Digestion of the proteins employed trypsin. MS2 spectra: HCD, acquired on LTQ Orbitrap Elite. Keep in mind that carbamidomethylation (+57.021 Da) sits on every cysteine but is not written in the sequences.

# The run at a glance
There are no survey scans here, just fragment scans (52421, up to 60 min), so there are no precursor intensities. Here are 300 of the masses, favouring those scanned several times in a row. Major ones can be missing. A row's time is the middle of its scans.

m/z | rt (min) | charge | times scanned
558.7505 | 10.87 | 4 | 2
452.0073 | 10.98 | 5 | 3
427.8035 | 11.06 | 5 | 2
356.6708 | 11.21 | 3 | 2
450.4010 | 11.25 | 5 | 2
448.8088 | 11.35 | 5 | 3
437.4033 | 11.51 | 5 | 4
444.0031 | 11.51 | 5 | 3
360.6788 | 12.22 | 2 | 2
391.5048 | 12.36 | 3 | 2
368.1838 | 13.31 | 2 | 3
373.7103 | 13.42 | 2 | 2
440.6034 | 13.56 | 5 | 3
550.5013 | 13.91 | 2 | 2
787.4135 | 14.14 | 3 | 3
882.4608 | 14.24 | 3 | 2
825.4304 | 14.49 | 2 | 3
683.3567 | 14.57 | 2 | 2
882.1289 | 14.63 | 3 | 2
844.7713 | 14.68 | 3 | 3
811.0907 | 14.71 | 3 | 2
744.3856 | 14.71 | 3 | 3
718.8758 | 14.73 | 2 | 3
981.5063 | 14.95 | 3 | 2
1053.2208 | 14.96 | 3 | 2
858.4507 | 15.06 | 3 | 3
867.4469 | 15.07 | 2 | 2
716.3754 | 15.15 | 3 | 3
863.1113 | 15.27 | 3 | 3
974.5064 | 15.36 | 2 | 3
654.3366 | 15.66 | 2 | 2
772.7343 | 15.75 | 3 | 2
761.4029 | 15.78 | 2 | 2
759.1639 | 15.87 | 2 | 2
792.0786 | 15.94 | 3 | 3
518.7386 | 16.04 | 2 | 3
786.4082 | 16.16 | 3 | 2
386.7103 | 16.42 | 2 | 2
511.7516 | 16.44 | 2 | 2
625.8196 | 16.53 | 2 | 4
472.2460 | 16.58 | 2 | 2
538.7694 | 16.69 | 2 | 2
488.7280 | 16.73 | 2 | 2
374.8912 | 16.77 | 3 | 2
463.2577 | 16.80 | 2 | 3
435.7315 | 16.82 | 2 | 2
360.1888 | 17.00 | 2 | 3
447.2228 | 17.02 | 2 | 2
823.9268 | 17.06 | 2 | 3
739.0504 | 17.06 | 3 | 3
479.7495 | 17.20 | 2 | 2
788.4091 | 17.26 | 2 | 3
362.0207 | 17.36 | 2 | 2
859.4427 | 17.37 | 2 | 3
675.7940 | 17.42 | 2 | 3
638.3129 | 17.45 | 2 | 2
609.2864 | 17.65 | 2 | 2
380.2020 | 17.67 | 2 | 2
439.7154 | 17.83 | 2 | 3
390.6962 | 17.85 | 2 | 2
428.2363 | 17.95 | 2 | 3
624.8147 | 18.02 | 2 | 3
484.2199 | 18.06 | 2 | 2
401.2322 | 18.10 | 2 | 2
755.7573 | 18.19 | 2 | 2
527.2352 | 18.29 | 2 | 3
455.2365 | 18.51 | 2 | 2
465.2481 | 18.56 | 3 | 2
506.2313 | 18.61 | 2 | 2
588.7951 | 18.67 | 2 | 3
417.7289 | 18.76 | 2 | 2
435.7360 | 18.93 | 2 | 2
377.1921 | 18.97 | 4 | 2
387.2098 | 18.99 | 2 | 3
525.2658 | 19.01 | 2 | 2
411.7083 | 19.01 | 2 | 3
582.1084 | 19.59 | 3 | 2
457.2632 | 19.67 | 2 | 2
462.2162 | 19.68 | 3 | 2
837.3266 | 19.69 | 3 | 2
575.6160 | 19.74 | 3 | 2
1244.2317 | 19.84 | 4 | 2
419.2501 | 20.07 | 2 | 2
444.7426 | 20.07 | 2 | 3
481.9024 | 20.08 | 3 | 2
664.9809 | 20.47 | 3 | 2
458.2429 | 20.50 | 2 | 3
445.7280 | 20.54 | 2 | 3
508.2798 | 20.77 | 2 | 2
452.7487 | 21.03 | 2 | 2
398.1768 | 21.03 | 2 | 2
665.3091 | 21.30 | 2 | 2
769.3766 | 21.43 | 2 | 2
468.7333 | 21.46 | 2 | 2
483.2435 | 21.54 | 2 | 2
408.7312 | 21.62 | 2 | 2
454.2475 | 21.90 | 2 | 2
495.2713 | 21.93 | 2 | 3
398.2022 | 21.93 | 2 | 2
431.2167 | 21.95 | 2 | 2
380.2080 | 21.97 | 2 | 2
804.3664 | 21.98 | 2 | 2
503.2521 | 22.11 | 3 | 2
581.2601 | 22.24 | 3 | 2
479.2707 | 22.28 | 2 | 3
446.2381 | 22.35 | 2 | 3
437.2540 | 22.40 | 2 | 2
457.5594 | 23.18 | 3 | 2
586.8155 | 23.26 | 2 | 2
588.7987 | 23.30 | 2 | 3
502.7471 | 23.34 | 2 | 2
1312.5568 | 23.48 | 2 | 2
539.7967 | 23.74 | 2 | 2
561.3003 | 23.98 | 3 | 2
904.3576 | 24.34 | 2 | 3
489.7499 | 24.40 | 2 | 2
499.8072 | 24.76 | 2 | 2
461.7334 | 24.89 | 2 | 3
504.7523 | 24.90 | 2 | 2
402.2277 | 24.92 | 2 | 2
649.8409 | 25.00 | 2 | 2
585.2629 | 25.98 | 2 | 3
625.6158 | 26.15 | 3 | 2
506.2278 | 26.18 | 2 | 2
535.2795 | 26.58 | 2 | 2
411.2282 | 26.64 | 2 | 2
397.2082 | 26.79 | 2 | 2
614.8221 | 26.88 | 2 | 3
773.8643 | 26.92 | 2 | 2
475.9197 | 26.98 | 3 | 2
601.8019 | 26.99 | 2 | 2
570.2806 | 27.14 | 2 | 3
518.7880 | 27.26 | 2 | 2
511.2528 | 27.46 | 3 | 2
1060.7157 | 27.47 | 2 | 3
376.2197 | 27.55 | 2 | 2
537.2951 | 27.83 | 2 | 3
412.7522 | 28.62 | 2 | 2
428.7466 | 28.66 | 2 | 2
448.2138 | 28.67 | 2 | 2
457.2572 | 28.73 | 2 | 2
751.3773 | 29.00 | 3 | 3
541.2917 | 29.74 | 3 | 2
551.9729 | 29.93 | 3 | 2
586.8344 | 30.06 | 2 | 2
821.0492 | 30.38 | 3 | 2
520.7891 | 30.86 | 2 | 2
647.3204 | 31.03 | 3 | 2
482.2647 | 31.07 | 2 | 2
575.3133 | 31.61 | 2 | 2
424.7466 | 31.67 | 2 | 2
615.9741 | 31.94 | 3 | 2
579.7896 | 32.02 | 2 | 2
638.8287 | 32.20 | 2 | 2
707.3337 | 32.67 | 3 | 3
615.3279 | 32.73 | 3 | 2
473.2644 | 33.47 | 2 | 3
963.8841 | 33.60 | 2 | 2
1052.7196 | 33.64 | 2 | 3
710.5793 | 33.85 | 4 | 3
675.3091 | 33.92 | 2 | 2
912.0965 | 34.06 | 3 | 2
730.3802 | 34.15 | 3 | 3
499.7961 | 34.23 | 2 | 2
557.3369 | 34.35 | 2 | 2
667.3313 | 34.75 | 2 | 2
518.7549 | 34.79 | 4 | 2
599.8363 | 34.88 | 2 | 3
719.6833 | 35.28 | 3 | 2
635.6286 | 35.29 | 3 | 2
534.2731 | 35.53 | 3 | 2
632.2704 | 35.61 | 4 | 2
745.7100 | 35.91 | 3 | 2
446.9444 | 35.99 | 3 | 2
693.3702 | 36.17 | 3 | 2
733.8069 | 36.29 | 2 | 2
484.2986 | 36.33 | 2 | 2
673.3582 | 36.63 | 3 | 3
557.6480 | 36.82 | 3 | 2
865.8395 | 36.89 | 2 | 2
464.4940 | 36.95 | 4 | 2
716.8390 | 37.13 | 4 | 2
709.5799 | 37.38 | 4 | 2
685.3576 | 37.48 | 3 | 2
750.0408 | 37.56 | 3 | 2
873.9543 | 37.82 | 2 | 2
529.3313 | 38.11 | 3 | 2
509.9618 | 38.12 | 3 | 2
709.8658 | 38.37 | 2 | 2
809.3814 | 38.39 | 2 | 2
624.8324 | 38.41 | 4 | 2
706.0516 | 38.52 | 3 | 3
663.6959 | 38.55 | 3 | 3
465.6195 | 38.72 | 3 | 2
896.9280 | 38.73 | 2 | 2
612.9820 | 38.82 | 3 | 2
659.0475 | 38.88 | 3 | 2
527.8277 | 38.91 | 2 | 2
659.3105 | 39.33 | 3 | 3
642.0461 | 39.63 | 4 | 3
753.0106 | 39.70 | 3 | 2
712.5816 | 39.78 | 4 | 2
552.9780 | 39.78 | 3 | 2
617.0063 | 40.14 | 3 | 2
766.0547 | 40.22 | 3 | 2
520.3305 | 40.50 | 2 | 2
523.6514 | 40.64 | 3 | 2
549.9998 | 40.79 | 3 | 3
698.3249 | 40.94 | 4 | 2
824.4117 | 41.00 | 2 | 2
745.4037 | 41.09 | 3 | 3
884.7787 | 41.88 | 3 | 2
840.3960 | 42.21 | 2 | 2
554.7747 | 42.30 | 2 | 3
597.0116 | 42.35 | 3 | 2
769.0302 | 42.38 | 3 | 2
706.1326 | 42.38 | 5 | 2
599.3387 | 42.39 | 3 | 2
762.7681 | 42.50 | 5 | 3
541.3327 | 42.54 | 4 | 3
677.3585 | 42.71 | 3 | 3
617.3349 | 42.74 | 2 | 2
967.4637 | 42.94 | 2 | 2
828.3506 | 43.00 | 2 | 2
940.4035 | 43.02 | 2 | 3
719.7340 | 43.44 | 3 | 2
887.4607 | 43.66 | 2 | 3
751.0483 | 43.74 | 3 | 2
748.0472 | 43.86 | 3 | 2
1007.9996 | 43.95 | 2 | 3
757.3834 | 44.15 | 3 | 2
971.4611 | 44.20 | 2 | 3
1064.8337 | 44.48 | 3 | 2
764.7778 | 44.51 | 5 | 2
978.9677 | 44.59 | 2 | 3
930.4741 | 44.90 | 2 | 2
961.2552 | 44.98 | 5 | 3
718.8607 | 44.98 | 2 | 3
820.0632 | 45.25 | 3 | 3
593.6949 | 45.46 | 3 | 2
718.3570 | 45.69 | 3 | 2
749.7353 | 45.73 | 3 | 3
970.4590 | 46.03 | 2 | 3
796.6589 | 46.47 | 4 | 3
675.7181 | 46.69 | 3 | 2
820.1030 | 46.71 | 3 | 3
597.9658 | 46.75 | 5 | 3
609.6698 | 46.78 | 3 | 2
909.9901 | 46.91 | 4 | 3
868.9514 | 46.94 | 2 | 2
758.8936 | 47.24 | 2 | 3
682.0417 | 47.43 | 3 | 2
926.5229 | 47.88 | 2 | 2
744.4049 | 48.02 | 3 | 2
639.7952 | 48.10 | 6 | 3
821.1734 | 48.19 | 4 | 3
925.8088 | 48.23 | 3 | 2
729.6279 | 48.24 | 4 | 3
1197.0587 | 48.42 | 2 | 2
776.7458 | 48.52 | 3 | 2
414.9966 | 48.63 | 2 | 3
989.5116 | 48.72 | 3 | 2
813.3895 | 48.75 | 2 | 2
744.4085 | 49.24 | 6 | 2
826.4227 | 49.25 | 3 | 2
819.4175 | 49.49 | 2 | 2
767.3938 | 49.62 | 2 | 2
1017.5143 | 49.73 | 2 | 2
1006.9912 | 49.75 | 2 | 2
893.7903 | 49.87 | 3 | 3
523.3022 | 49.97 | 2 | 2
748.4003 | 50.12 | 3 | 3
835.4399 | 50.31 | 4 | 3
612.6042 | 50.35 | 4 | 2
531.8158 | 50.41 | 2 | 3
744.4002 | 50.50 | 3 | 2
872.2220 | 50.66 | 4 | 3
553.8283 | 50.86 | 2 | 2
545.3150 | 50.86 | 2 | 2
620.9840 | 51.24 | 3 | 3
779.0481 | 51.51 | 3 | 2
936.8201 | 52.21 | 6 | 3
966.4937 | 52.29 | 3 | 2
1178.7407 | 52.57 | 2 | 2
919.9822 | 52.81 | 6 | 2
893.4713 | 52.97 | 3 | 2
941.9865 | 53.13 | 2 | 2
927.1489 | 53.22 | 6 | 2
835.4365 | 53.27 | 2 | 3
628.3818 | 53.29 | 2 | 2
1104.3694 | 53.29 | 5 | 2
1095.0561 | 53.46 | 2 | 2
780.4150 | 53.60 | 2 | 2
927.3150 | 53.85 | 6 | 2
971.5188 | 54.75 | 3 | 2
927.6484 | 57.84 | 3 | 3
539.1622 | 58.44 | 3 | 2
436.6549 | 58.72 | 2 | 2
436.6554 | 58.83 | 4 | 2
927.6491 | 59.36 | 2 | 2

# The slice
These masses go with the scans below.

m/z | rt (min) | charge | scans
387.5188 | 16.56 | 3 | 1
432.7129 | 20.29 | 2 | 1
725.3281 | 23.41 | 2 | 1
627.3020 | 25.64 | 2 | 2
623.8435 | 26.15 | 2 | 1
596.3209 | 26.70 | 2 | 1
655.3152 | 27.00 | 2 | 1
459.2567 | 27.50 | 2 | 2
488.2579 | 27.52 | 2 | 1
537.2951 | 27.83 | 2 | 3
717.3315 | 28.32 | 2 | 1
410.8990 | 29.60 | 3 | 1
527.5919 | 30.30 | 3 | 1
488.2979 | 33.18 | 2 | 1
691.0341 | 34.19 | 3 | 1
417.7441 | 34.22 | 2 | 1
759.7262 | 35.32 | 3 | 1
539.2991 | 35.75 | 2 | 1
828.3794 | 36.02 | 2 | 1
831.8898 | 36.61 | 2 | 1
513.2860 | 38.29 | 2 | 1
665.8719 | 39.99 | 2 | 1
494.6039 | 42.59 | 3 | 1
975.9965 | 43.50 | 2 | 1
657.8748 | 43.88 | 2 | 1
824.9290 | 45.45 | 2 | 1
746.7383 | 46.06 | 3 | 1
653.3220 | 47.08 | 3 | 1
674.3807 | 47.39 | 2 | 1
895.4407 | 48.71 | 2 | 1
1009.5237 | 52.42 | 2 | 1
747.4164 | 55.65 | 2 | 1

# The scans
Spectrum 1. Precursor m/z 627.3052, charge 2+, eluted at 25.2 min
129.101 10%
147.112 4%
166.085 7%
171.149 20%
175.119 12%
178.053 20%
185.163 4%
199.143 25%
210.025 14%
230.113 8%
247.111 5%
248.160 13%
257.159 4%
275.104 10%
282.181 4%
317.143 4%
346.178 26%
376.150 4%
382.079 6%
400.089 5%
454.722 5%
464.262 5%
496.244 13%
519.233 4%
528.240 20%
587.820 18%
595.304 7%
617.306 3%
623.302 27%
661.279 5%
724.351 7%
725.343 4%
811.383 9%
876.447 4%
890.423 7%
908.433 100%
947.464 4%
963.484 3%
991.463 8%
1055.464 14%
Annotation:
* 147.112 = y1
* 248.160 = y2
* 623.302 = y5
* 724.351 = y6
* 811.383 = y7
* 908.433 = y8
* 454.722 = y8++
* 1055.464 = y9
* 528.240 = y9++
* 199.143 = b2
* 346.178 = b3
* 129.101 = y1-H2O
* 890.423 = y8-H2O
* 519.233 = y9-H2O++
* 282.181 = b3-CH4SO
* 171.149 = a2
* 595.304 = parent-CH4SO++
* 247.111 = int(VM(ox))
* 376.150 = int(PYD)
* 661.279 = int(PSTPYD)
Peptide candidates:
- VVM(ox)PSTPYDTK (99%)

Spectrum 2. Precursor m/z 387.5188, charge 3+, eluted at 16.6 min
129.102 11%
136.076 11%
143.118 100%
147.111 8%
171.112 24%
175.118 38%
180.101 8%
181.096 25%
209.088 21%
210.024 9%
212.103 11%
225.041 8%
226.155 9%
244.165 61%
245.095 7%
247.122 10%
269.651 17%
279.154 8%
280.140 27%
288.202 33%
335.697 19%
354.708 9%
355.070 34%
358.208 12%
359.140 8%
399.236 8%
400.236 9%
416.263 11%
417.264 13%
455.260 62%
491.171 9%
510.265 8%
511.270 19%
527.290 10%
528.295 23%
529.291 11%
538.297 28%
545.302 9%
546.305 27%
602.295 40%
Annotation: none made
Peptide candidates: no reliable match

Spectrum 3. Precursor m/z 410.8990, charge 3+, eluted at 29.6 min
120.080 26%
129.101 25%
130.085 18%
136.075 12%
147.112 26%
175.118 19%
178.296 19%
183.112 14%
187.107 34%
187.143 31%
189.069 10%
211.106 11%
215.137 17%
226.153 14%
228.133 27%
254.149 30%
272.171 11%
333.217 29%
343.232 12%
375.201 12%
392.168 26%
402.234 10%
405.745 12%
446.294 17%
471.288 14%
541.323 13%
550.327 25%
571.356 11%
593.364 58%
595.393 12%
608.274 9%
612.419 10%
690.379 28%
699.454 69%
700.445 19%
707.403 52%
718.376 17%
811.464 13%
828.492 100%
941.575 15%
Annotation:
* 147.112 = y1
* 343.232 = y3
* 612.419 = y5
* 699.454 = y6
* 828.492 = y7
* 941.575 = y8
* 471.288 = y8++
* 550.327 = y10++
* 189.069 = b2
* 129.101 = y1-H2O
* 130.085 = y1-NH3
* 595.393 = y5-NH3
* 811.464 = y7-NH3
* 405.745 = y7-H2O++
* 541.323 = y10-H2O++
Peptide candidates:
- MGTIESLRPVK (99%)

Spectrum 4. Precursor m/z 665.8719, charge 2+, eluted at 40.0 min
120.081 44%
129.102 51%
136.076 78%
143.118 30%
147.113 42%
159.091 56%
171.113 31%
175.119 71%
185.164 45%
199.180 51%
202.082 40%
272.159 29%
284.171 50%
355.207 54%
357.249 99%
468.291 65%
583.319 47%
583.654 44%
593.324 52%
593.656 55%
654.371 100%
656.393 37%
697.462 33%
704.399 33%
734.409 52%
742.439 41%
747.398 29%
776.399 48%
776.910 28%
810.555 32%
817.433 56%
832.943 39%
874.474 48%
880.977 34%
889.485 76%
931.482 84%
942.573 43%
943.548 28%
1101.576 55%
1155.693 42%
Annotation:
* 147.113 = y1
* 357.249 = y3
* 697.462 = y7
* 202.082 = b2
* 129.102 = y1-H2O
Peptide candidates:
- SNATM(ox)LALGVPIK (90%)

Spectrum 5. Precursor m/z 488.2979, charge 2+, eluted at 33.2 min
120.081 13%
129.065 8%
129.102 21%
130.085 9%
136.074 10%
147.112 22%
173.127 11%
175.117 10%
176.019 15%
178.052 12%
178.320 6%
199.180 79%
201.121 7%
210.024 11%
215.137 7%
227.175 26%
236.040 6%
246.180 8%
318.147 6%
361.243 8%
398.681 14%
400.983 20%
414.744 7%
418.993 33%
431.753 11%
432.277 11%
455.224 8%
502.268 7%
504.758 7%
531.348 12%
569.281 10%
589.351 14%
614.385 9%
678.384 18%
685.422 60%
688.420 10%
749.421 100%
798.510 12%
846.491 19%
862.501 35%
Annotation:
* 147.112 = y1
* 361.243 = y3
* 432.277 = y4
* 531.348 = y5
* 678.384 = y6
* 749.421 = y7
* 862.501 = y8
* 431.753 = y8++
* 227.175 = b2
* 129.102 = y1-H2O
* 130.085 = y1-NH3
* 614.385 = y6-CH4SO
* 685.422 = y7-CH4SO
* 798.510 = y8-CH4SO
* 199.180 = a2
* 215.137 = int(LT)
* 318.147 = int(AM(ox)V)
Peptide candidates:
- ILAM(ox)VALTK (99%)

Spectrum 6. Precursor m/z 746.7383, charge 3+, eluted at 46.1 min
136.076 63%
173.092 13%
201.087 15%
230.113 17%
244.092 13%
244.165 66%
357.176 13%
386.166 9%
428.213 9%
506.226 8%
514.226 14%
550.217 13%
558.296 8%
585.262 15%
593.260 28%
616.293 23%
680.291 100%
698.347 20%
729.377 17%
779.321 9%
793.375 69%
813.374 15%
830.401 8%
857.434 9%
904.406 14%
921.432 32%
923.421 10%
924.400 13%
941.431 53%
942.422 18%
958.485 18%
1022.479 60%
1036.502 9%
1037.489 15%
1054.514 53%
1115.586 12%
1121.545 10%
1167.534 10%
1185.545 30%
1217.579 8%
Annotation:
* 1115.586 = y10
* 558.296 = y10++
* 136.076 = Y immonium
Peptide candidates:
- TPGLAVILVGSDPASQVYVSHK (60%)
- other (40%)

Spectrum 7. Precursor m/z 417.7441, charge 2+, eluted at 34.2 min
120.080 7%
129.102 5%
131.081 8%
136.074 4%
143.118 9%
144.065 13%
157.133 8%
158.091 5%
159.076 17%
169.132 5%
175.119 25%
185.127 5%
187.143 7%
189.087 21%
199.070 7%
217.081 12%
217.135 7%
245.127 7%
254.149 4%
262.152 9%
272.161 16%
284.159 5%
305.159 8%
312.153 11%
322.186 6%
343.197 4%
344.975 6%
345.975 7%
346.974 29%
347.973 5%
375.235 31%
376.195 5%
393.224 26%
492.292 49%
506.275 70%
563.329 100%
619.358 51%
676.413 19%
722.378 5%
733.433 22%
Annotation:
* 175.119 = y1
* 322.186 = y2
* 393.224 = y3
* 492.292 = y4
* 563.329 = y5
* 676.413 = y6
* 733.433 = y7
* 159.076 = b2
* 272.161 = b3
* 343.197 = b4
* 158.091 = y1-NH3
* 305.159 = y2-NH3
* 376.195 = y3-NH3
* 254.149 = b3-H2O
* 131.081 = a2
* 157.133 = int(LA-CO)
* 185.127 = int(LA)
* 120.080 = F immonium
Peptide candidates:
- TGLAVAFR (99%)

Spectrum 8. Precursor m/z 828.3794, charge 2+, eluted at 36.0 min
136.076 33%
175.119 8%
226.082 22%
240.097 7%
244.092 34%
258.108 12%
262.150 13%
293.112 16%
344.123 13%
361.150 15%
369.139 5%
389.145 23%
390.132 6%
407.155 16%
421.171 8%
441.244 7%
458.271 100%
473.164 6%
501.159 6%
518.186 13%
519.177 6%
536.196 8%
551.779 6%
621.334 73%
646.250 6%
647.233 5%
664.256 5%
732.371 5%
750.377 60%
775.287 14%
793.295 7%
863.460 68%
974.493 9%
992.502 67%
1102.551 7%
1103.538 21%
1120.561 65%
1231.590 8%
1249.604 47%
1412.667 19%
Annotation:
* 175.119 = y1
* 262.150 = y2
* 458.271 = y4
* 621.334 = y5
* 750.377 = y6
* 863.460 = y7
* 992.502 = y8
* 1120.561 = y9
* 1249.604 = y10
* 1412.667 = y11
* 244.092 = b2
* 407.155 = b3
* 536.196 = b4
* 664.256 = b5
* 793.295 = b6
* 441.244 = y4-NH3
* 732.371 = y6-H2O
* 974.493 = y8-H2O
* 1102.551 = y9-H2O
* 1103.538 = y9-NH3
* 551.779 = y9-H2O++
* 1231.590 = y10-H2O
* 226.082 = b2-H2O
* 389.145 = b3-H2O
* 390.132 = b3-NH3
* 518.186 = b4-H2O
* 646.250 = b5-H2O
* 647.233 = b5-NH3
* 775.287 = b6-H2O
* 240.097 = int(EQ-H2O)
* 258.108 = int(EQ)
* 293.112 = int(YE)
* 421.171 = int(YEQ)
* 136.076 = Y immonium
Peptide candidates:
- ENYEQELEYPVSR (99%)

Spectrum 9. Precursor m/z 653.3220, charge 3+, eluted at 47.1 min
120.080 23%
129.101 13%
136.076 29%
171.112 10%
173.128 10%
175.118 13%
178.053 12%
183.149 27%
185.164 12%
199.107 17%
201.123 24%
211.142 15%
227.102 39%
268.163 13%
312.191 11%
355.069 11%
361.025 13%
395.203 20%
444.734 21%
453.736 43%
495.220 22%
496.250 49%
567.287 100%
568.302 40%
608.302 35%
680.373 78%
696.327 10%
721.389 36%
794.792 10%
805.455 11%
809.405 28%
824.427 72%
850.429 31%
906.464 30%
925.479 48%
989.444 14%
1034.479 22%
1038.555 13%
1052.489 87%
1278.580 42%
Annotation:
* 175.118 = y1
* 395.203 = y3
* 496.250 = y4
* 567.287 = y5
* 680.373 = y6
* 809.405 = y7
* 906.464 = y8
* 453.736 = y8++
* 495.220 = b4
* 608.302 = b5
* 721.389 = b6
* 850.429 = b7
* 1052.489 = b9
* 1278.580 = b11
* 444.734 = y8-H2O++
* 1034.479 = b9-H2O
* 201.123 = a2
* 199.107 = int(PE-CO)
* 227.102 = int(PE)
* 136.076 = Y immonium
Peptide candidates:
- DLEHLLESDPELATGYR (99%)

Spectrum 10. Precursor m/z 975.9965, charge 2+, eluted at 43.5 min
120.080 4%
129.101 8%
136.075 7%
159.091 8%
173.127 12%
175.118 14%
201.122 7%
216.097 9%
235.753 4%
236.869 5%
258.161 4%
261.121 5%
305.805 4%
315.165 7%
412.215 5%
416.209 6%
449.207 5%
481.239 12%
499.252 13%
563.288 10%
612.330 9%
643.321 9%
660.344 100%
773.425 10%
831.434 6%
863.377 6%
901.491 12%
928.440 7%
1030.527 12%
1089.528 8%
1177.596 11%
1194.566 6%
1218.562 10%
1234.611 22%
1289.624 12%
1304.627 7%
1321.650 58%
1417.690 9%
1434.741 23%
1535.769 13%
Annotation:
* 175.118 = y1
* 563.288 = y4
* 660.344 = y5
* 773.425 = y6
* 901.491 = y7
* 1030.527 = y8
* 1177.596 = y9
* 1234.611 = y10
* 1321.650 = y11
* 1434.741 = y12
* 1535.769 = y13
* 201.122 = b2
* 315.165 = b3
* 416.209 = b4
* 449.207 = y3-NH3
* 643.321 = y5-NH3
* 1304.627 = y11-NH3
* 1417.690 = y12-NH3
* 499.252 = b5-H2O
* 612.330 = b6-H2O
* 173.127 = a2
* 216.097 = int(NT)
* 120.080 = F immonium
* 136.075 = Y immonium
Peptide candidates:
- SLNTTISGFEQLPPQYR (99%)

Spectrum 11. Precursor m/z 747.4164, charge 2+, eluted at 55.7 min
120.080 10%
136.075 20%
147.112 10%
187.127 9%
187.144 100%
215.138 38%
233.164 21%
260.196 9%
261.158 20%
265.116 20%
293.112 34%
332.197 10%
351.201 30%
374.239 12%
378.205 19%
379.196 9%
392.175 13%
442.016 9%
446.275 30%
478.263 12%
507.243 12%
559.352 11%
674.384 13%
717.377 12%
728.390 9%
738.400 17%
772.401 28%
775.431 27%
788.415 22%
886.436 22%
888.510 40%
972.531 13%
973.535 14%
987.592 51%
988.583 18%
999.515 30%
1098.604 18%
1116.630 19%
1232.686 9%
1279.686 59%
Annotation:
* 147.112 = y1
* 260.196 = y2
* 446.275 = y3
* 559.352 = y4
* 674.384 = y5
* 775.431 = y6
* 888.510 = y7
* 987.592 = y8
* 1116.630 = y9
* 1279.686 = y10
* 215.138 = b2
* 378.205 = b3
* 507.243 = b4
* 1098.604 = y9-H2O
* 187.144 = a2
* 738.400 = parent-H2O++
* 265.116 = int(YE-CO)
* 293.112 = int(YE)
* 136.075 = Y immonium
Peptide candidates:
- TIYEVLTDIWLK (99%)

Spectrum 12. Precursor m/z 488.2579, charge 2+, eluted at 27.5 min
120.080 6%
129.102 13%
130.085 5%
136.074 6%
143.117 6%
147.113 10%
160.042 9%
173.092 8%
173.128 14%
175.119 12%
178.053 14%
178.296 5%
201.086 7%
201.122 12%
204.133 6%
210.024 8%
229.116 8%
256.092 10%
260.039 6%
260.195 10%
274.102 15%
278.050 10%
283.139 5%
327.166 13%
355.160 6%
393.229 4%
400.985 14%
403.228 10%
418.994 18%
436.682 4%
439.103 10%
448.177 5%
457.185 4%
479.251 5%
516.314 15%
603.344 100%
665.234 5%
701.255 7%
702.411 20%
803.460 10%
Annotation:
* 175.119 = y1
* 403.228 = y3
* 516.314 = y4
* 603.344 = y5
* 702.411 = y6
* 803.460 = y7
* 274.102 = b3
* 393.229 = y7-H2O++
* 256.092 = b3-H2O
* 355.160 = b4-H2O
* 479.251 = parent-H2O++
* 173.128 = int(TV-CO)
* 201.122 = int(TV)
* 229.116 = int(VE)
Peptide candidates:
- GDTVSLVER (99%)

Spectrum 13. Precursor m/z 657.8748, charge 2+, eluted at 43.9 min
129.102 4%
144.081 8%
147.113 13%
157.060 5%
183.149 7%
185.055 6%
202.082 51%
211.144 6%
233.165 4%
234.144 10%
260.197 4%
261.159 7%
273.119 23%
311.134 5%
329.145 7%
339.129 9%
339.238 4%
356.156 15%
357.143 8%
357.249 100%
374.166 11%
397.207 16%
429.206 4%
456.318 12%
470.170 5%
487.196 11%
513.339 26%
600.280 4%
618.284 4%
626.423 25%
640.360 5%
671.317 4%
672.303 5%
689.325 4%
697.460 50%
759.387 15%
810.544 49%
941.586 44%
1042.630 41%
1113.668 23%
Relative to scan 4, this peptide measures about 15.99 Da lighter. The peaks in common include that scan's b2, y1, y3 and y7.
Annotation:
* 147.113 = y1
* 260.197 = y2
* 357.249 = y3
* 456.318 = y4
* 513.339 = y5
* 626.423 = y6
* 697.460 = y7
* 810.544 = y8
* 941.586 = y9
* 1042.630 = y10
* 1113.668 = y11
* 202.082 = b2
* 273.119 = b3
* 374.166 = b4
* 618.284 = b6
* 689.325 = b7
* 129.102 = y1-H2O
* 339.238 = y3-H2O
* 185.055 = b2-NH3
* 356.156 = b4-H2O
* 357.143 = b4-NH3
* 487.196 = b5-H2O
* 600.280 = b6-H2O
* 671.317 = b7-H2O
* 672.303 = b7-NH3
* 183.149 = int(PI-CO)
* 211.144 = int(PI)
Peptide candidates:
- SNATMLALGVPIK (99%)

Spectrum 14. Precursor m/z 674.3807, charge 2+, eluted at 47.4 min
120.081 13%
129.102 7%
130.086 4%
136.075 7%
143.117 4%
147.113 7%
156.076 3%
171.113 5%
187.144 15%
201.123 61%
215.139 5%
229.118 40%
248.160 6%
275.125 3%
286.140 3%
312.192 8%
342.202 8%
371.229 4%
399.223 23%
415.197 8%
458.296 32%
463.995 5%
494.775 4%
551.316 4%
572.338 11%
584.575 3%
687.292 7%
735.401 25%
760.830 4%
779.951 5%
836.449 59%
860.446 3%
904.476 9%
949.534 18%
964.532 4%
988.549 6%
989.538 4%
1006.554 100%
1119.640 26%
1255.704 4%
Annotation:
* 147.113 = y1
* 248.160 = y2
* 458.296 = y4
* 572.338 = y5
* 735.401 = y6
* 836.449 = y7
* 949.534 = y8
* 1006.554 = y9
* 1119.640 = y10
* 229.118 = b2
* 342.202 = b3
* 399.223 = b4
* 129.102 = y1-H2O
* 130.086 = y1-NH3
* 988.549 = y9-H2O
* 494.775 = y9-H2O++
* 551.316 = y10-H2O++
* 201.123 = a2
* 371.229 = a4
* 143.117 = int(IG-CO)
* 171.113 = int(IG)
* 187.144 = int(LT-CO)
* 215.139 = int(LT)
* 312.192 = int(PLT)
* 136.075 = Y immonium
Peptide candidates:
- DIIGLTYNPLTK (99%)

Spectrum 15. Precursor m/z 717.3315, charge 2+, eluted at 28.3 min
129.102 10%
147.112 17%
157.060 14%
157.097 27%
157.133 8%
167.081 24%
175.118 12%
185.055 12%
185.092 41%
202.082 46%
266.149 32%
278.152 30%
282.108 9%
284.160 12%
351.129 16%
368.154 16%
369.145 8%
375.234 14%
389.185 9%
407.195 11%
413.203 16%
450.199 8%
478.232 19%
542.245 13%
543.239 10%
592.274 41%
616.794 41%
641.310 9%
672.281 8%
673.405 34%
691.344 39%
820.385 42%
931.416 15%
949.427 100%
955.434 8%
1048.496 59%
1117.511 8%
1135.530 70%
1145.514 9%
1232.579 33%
Annotation:
* 147.112 = y1
* 278.152 = y2
* 407.195 = y3
* 478.232 = y4
* 592.274 = y5
* 691.344 = y6
* 820.385 = y7
* 949.427 = y8
* 1048.496 = y9
* 1135.530 = y10
* 1232.579 = y11
* 616.794 = y11++
* 202.082 = b2
* 129.102 = y1-H2O
* 389.185 = y3-H2O
* 931.416 = y8-H2O
* 1117.511 = y10-H2O
* 185.055 = b2-NH3
* 282.108 = b3-NH3
* 368.154 = b4-H2O
* 157.097 = int(PS-CO)
* 167.081 = int(PS-H2O)
* 185.092 = int(PS)
* 266.149 = int(PSV-H2O)
* 284.160 = int(PSV)
* 413.203 = int(PSVE)
* 542.245 = int(PSVEE)
* 641.310 = int(PSVEEV)
Peptide candidates:
- SNPSVEEVNAEMK (99%)

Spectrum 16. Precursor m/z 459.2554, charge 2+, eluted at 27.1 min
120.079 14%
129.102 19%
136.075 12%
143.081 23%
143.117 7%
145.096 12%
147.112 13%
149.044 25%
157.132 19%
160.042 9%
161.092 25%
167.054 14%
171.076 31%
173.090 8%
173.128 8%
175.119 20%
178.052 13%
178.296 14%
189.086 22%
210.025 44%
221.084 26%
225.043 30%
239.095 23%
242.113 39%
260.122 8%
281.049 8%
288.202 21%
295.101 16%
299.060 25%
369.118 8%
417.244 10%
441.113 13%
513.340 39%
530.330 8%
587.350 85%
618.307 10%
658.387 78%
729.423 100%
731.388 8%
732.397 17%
Annotation:
* 175.119 = y1
* 288.202 = y2
* 417.244 = y3
* 530.330 = y4
* 587.350 = y5
* 658.387 = y6
* 729.423 = y7
* 189.086 = b2
* 260.122 = b3
* 171.076 = b2-H2O
* 242.113 = b3-H2O
* 161.092 = a2
* 143.081 = int(AA)
* 145.096 = int(TA-CO)
* 173.090 = int(TA)
Peptide candidates:
- STAAGIELR (99%)

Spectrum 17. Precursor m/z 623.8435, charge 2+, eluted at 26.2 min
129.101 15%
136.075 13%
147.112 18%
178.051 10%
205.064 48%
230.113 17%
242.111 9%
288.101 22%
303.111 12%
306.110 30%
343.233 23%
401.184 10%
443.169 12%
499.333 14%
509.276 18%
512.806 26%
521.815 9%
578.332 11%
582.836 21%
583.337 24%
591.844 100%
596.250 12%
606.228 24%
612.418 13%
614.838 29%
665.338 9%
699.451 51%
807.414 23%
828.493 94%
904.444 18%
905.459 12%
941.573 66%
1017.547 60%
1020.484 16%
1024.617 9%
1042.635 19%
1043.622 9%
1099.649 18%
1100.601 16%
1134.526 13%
Compared with scan 3, the neutral mass is about 16.00 Da heavier. Shared peaks include scan 3's y1, y3, y5, y6, y7 and y8. Shifted by that mass: that scan's b2 to 205.064.
Annotation:
* 147.112 = y1
* 343.233 = y3
* 499.333 = y4
* 612.418 = y5
* 699.451 = y6
* 828.493 = y7
* 941.573 = y8
* 521.815 = y9++
* 1099.649 = y10
* 205.064 = b2
* 306.110 = b3
* 904.444 = b8
* 129.101 = y1-H2O
* 1024.617 = y9-H2O
* 512.806 = y9-H2O++
* 242.111 = b3-CH4SO
* 288.101 = b3-H2O
* 401.184 = b4-H2O
* 591.844 = parent-CH4SO++
* 614.838 = parent-H2O++
Peptide candidates:
- M(ox)GTIESLRPVK (99%)

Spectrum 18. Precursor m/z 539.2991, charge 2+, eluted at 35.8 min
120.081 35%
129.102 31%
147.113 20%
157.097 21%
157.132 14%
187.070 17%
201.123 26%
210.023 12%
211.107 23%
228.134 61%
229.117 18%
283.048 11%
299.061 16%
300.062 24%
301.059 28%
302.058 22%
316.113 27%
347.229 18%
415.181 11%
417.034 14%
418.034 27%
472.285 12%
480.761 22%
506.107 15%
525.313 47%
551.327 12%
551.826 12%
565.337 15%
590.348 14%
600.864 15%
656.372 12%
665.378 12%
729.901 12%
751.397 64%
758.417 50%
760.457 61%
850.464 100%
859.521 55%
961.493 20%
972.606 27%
Annotation:
* 147.113 = y1
* 347.229 = y3
* 565.337 = y5
* 751.397 = y7
* 850.464 = y8
* 228.134 = b2
* 129.102 = y1-H2O
* 961.493 = y9-NH3
* 480.761 = y9-H2O++
* 211.107 = b2-NH3
* 120.081 = F immonium
Peptide candidates:
- VQVGEFASLK (99%)

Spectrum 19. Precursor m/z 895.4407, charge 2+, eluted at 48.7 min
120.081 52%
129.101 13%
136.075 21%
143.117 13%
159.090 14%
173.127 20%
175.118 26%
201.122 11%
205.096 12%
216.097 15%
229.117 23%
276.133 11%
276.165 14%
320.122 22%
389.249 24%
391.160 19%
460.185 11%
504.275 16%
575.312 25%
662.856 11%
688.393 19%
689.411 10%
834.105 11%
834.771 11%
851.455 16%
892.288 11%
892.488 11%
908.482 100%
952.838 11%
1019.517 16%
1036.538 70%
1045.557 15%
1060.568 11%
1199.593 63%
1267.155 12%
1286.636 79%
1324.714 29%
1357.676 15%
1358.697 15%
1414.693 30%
Annotation:
* 175.118 = y1
* 276.165 = y2
* 389.249 = y3
* 504.275 = y4
* 575.312 = y5
* 688.393 = y6
* 851.455 = y7
* 908.482 = y8
* 1036.538 = y9
* 1199.593 = y10
* 1286.636 = y11
* 1357.676 = y12
* 1414.693 = y13
* 229.117 = b2
* 1019.517 = y9-NH3
* 201.122 = a2
* 205.096 = int(FG)
* 216.097 = int(GAS)
* 276.133 = int(FGA)
* 320.122 = int(DFG)
* 391.160 = int(DFGA)
* 120.081 = F immonium
* 136.075 = Y immonium
Peptide candidates:
- IDFGASYQGYIADITR (99%)

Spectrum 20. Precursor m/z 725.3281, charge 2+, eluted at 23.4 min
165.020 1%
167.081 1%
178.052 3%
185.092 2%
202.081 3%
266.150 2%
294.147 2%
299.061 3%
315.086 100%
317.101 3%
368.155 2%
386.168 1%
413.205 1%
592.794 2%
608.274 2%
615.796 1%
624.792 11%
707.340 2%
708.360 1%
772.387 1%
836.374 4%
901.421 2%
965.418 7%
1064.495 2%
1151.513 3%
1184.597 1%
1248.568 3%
Compared with scan 15, the neutral mass is about 15.99 Da heavier. Shared peaks include that scan's b2. Moved by the same mass: scan 15's y2 to 294.147, y5 to 608.274, y6 to 707.340, y7 to 836.374, y8 to 965.418.
Annotation:
* 294.147 = y2
* 608.274 = y5
* 707.340 = y6
* 836.374 = y7
* 965.418 = y8
* 1064.495 = y9
* 1151.513 = y10
* 1248.568 = y11
* 624.792 = y11++
* 202.081 = b2
* 386.168 = b4
* 901.421 = y8-CH4SO
* 592.794 = y11-CH4SO++
* 615.796 = y11-H2O++
* 368.155 = b4-H2O
Peptide candidates:
- SNPSVEEVNAEM(ox)K (99%)

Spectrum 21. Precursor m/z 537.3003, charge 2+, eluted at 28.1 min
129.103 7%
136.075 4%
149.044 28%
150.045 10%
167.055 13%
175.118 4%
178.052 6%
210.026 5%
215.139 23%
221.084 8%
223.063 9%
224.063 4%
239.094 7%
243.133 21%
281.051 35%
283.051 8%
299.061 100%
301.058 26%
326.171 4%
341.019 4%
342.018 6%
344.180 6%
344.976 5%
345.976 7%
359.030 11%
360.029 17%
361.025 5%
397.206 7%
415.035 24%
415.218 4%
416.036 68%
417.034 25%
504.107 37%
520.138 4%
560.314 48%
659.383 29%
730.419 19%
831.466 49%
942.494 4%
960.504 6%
Annotation:
* 175.118 = y1
* 560.314 = y5
* 659.383 = y6
* 730.419 = y7
* 831.466 = y8
* 960.504 = y9
* 243.133 = b2
* 344.180 = b3
* 415.218 = b4
* 942.494 = y9-H2O
* 326.171 = b3-H2O
* 397.206 = b4-H2O
* 215.139 = a2
Peptide candidates:
- LETAVGTLNR (99%)

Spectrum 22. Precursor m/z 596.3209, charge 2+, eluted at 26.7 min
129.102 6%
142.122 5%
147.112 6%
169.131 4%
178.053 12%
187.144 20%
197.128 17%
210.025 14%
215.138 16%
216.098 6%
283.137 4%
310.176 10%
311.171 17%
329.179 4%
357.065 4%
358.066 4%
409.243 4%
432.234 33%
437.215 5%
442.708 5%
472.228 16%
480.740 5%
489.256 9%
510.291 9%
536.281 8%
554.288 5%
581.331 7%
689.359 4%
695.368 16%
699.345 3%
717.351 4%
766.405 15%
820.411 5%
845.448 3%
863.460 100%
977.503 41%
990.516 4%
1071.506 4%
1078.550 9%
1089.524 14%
Annotation:
* 147.112 = y1
* 310.176 = y2
* 409.243 = y3
* 510.291 = y4
* 581.331 = y5
* 695.368 = y6
* 766.405 = y7
* 863.460 = y8
* 432.234 = y8++
* 977.503 = y9
* 489.256 = y9++
* 1078.550 = y10
* 215.138 = b2
* 329.179 = b3
* 129.102 = y1-H2O
* 845.448 = y8-H2O
* 480.740 = y9-NH3++
* 197.128 = b2-H2O
* 311.171 = b3-H2O
* 187.144 = a2
* 216.098 = int(TN)
* 283.137 = int(NPA)
* 554.288 = int(PANATV)
Peptide candidates:
- LTNPANATVYK (99%)

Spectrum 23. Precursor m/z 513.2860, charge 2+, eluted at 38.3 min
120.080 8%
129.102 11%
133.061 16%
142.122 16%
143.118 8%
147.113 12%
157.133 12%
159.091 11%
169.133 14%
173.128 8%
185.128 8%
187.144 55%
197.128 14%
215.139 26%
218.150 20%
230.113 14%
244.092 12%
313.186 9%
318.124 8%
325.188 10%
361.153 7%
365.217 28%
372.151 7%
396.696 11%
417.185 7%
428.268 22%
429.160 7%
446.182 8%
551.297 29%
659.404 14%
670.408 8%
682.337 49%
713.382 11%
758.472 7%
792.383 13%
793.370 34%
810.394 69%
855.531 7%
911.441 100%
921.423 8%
Annotation:
* 133.061 = y1
* 713.382 = y6
* 185.128 = b2
* 313.186 = b3
* 244.092 = y2-H2O
* 372.151 = y3-H2O
* 157.133 = a2
Peptide candidates:
- ALQPLLQEN (90%)
Further peaks fit a co-eluting peptide: ITQMWFAK, charge 2, m/z 512.77; its peaks: y1 147.113, b2 215.139, y2 218.150, y3 365.217, y4 551.297, y5 682.337, y6 810.394, y7 911.441

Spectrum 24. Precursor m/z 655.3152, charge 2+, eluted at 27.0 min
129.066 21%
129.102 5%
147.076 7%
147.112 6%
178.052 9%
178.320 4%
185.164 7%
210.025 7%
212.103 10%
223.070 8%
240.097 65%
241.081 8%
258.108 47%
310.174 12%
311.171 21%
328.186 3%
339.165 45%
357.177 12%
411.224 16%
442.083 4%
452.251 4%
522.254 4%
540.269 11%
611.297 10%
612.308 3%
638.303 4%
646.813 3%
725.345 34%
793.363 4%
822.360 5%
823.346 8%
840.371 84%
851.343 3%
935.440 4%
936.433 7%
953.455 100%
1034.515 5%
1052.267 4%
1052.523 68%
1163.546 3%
Annotation:
* 147.112 = y1
* 310.174 = y2
* 411.224 = y3
* 540.269 = y4
* 611.297 = y5
* 725.345 = y6
* 840.371 = y7
* 953.455 = y8
* 1052.523 = y9
* 258.108 = b2
* 357.177 = b3
* 129.102 = y1-H2O
* 522.254 = y4-H2O
* 822.360 = y7-H2O
* 823.346 = y7-NH3
* 935.440 = y8-H2O
* 936.433 = y8-NH3
* 1034.515 = y9-H2O
* 1163.546 = y10-NH3
* 240.097 = b2-H2O
* 241.081 = b2-NH3
* 339.165 = b3-H2O
* 452.251 = b4-H2O
* 328.186 = int(VLD)
Peptide candidates:
- EQVLDNAETYK (99%)

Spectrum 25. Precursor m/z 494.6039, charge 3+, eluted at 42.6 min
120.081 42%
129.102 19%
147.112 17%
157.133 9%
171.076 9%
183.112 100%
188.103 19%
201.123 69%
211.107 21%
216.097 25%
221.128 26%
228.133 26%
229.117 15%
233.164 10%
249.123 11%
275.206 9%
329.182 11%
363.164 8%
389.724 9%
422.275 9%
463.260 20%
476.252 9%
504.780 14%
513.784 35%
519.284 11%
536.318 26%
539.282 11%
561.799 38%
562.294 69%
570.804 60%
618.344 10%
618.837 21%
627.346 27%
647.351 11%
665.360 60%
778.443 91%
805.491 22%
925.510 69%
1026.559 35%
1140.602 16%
Annotation:
* 147.112 = y1
* 275.206 = y2
* 422.275 = y3
* 536.318 = y4
* 665.360 = y5
* 778.443 = y6
* 389.724 = y6++
* 925.510 = y7
* 463.260 = y7++
* 1026.559 = y8
* 513.784 = y8++
* 1140.602 = y9
* 570.804 = y9++
* 627.346 = y10++
* 229.117 = b2
* 129.102 = y1-H2O
* 647.351 = y5-H2O
* 504.780 = y8-H2O++
* 561.799 = y9-H2O++
* 562.294 = y9-NH3++
* 618.344 = y10-H2O++
* 618.837 = y10-NH3++
* 211.107 = b2-H2O
* 539.282 = b5-H2O
* 201.123 = a2
* 188.103 = int(NT-CO)
* 216.097 = int(NT)
* 221.128 = int(TF-CO)
* 228.133 = int(IN)
* 249.123 = int(TF)
* 329.182 = int(INT)
* 363.164 = int(NTF)
* 476.252 = int(INTF)
* 120.081 = F immonium
Peptide candidates:
- EVINTFLENFKK (99%)

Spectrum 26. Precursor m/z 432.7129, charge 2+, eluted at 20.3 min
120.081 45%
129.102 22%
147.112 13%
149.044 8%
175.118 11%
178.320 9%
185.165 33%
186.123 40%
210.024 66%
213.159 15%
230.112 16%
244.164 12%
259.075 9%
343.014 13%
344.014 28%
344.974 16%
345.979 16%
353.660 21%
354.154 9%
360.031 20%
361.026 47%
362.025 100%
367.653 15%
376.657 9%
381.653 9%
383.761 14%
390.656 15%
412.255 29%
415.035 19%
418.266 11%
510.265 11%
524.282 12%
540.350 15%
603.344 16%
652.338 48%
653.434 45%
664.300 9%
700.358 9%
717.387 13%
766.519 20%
Annotation: none made
Peptide candidates: no peptide assigned

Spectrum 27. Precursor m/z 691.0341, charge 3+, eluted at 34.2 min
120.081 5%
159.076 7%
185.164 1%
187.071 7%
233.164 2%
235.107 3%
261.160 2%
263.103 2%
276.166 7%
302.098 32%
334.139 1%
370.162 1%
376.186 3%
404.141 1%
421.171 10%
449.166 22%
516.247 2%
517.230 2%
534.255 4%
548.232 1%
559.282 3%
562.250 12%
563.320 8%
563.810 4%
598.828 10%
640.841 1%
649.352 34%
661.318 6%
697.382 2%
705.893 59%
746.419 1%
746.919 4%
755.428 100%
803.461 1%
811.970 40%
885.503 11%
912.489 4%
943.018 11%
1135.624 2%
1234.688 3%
Annotation:
* 276.166 = y2
* 559.282 = y5
* 912.489 = y8
* 598.828 = y11++
* 649.352 = y12++
* 705.893 = y13++
* 755.428 = y14++
* 811.970 = y15++
* 885.503 = y16++
* 943.018 = y17++
* 187.071 = b2
* 302.098 = b3
* 449.166 = b4
* 562.250 = b5
* 661.318 = b6
* 640.841 = y12-NH3++
* 697.382 = y13-NH3++
* 746.419 = y14-H2O++
* 746.919 = y14-NH3++
* 803.461 = y15-NH3++
* 159.076 = a2
* 421.171 = a4
* 534.255 = a5
* 233.164 = int(FI-CO)
* 235.107 = int(DF-CO)
* 261.160 = int(FI)
* 263.103 = int(DF)
* 334.139 = int(ADF)
* 376.186 = int(DFI)
* 120.081 = F immonium
Peptide candidates:
- DADFIVITAGRPQKPGETR (99%)

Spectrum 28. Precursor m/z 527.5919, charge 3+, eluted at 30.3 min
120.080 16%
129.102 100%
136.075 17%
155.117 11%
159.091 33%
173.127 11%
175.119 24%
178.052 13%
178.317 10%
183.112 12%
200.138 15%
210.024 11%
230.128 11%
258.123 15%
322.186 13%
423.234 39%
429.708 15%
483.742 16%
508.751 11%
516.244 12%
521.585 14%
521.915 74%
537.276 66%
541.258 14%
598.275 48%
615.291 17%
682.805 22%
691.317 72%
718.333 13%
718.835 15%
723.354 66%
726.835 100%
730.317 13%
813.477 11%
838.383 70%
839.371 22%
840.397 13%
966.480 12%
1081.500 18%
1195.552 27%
Annotation:
* 175.119 = y1
* 322.186 = y2
* 423.234 = y3
* 537.276 = y4
* 723.354 = y5
* 838.383 = y6
* 966.480 = y7
* 483.742 = y7++
* 1081.500 = y8
* 541.258 = y8++
* 1195.552 = y9
* 598.275 = y9++
* 691.317 = y10++
* 726.835 = y11++
* 200.138 = b2
* 615.291 = b5
* 429.708 = b7++
* 682.805 = y10-NH3++
* 183.112 = b2-NH3
* 840.397 = b7-H2O
* 521.585 = parent-H2O+++
* 521.915 = parent-NH3+++
* 230.128 = int(AW-CO)
* 258.123 = int(AW)
* 120.080 = F immonium
* 159.091 = W immonium
Peptide candidates:
- KAWNDKDWNTFR (99%)

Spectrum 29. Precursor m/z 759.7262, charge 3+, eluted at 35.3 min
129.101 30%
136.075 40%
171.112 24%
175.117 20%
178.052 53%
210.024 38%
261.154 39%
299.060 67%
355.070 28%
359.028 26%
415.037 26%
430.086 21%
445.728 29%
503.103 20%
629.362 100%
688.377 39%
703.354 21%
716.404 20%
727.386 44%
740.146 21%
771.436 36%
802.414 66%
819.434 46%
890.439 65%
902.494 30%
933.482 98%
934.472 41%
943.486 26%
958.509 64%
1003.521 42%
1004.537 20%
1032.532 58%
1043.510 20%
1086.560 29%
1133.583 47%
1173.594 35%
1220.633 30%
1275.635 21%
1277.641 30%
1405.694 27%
Annotation:
* 175.117 = y1
* 688.377 = y7
* 802.414 = y8
* 958.509 = y10
* 1086.560 = y11
* 1173.594 = y12
* 727.386 = b7
* 890.439 = b8
* 445.728 = b8++
* 1003.521 = b9
* 1043.510 = b21-NH3++
* 136.075 = Y immonium
Peptide candidates:
- RAQSVANYLTSQGVNGANLSAR (90%)

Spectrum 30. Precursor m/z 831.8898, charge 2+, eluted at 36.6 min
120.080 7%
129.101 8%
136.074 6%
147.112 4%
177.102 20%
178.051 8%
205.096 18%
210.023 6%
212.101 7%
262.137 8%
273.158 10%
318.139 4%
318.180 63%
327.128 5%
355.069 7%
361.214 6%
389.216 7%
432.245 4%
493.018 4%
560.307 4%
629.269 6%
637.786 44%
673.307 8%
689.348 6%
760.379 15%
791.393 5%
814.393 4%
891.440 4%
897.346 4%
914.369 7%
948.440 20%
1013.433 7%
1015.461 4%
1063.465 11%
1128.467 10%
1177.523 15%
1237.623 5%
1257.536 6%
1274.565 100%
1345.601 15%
Annotation:
* 147.112 = y1
* 262.137 = y2
* 361.214 = y3
* 432.245 = y4
* 560.307 = y5
* 689.348 = y6
* 760.379 = y7
* 891.440 = y8
* 948.440 = y9
* 1063.465 = y10
* 1177.523 = y11
* 1274.565 = y12
* 637.786 = y12++
* 1345.601 = y13
* 673.307 = y13++
* 205.096 = b2
* 318.180 = b3
* 389.216 = b4
* 129.101 = y1-H2O
* 1257.536 = y12-NH3
* 629.269 = y12-NH3++
* 177.102 = a2
* 212.101 = int(PN)
* 327.128 = int(PND)
* 120.080 = F immonium
Peptide candidates:
- GFLAPNDGMAEQAVDK (99%)

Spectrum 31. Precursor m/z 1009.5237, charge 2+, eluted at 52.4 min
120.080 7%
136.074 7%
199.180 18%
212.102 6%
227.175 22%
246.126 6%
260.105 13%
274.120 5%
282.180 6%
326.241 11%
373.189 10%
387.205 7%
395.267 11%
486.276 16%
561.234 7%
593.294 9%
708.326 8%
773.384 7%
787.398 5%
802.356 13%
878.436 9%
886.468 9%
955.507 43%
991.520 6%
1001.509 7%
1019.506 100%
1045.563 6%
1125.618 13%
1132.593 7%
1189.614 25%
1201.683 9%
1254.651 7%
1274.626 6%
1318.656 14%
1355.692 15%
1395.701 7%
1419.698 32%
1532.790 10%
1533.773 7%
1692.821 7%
Annotation:
* 593.294 = y5
* 708.326 = y6
* 1019.506 = y9
* 1132.593 = y10
* 1189.614 = y11
* 1318.656 = y12
* 1419.698 = y13
* 1532.790 = y14
* 1692.821 = y15
* 227.175 = b2
* 326.241 = b3
* 486.276 = b4
* 886.468 = b8
* 955.507 = y9-CH4SO
* 1001.509 = y9-H2O
* 1125.618 = y11-CH4SO
* 1254.651 = y12-CH4SO
* 199.180 = a2
* 246.126 = int(CI-CO)
* 260.105 = int(VC)
* 274.120 = int(CI)
* 373.189 = int(IVC)
Peptide candidates:
- LIVCITEGIPTLDM(ox)LDAK (99%)

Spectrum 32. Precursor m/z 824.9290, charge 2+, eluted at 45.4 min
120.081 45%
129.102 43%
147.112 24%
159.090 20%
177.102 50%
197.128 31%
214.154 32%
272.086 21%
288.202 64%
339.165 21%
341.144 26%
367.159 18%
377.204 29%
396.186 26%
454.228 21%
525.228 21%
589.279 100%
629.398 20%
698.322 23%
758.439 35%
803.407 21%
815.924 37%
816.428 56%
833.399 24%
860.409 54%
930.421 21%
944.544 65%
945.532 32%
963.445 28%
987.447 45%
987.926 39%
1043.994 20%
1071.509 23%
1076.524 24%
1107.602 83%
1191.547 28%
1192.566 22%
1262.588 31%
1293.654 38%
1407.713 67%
Annotation:
* 288.202 = y2
* 629.398 = y5
* 758.439 = y6
* 944.544 = y8
* 1107.602 = y9
* 1293.654 = y11
* 1407.713 = y12
* 339.165 = b3-NH3
* 396.186 = b4-NH3
* 525.228 = b5-NH3
* 214.154 = a2
* 815.924 = parent-H2O++
* 816.428 = parent-H2O++ iso1
Peptide candidates:
- QLNGEYSVELIDLR (99%)

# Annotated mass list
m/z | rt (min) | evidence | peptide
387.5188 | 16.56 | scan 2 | unknown
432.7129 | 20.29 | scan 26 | unknown
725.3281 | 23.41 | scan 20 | SNPSVEEVNAEM(ox)K
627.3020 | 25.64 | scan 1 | VVM(ox)PSTPYDTK
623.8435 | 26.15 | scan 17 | M(ox)GTIESLRPVK
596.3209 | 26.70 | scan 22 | LTNPANATVYK
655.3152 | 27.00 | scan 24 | EQVLDNAETYK
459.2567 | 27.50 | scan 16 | STAAGIELR
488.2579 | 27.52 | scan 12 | GDTVSLVER
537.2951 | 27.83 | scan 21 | LETAVGTLNR
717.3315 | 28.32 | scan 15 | SNPSVEEVNAEMK
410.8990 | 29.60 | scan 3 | MGTIESLRPVK
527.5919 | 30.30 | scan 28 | KAWNDKDWNTFR
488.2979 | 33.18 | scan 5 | ILAM(ox)VALTK
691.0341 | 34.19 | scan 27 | DADFIVITAGRPQKPGETR
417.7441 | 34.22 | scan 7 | TGLAVAFR
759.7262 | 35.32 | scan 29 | RAQSVANYLTSQGVNGANLSAR
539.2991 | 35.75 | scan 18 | VQVGEFASLK
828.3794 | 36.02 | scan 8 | ENYEQELEYPVSR
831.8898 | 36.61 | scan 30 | GFLAPNDGMAEQAVDK
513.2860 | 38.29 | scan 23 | ALQPLLQEN
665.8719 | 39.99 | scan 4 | SNATM(ox)LALGVPIK
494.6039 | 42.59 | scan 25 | EVINTFLENFKK
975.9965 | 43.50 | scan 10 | SLNTTISGFEQLPPQYR
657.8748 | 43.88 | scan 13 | SNATMLALGVPIK
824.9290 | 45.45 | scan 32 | QLNGEYSVELIDLR
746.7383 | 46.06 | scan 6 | TPGLAVILVGSDPASQVYVSHK (uncertain)
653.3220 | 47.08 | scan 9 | DLEHLLESDPELATGYR
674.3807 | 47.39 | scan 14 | DIIGLTYNPLTK
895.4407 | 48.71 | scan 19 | IDFGASYQGYIADITR
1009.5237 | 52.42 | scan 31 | LIVCITEGIPTLDM(ox)LDAK
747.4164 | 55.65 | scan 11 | TIYEVLTDIWLK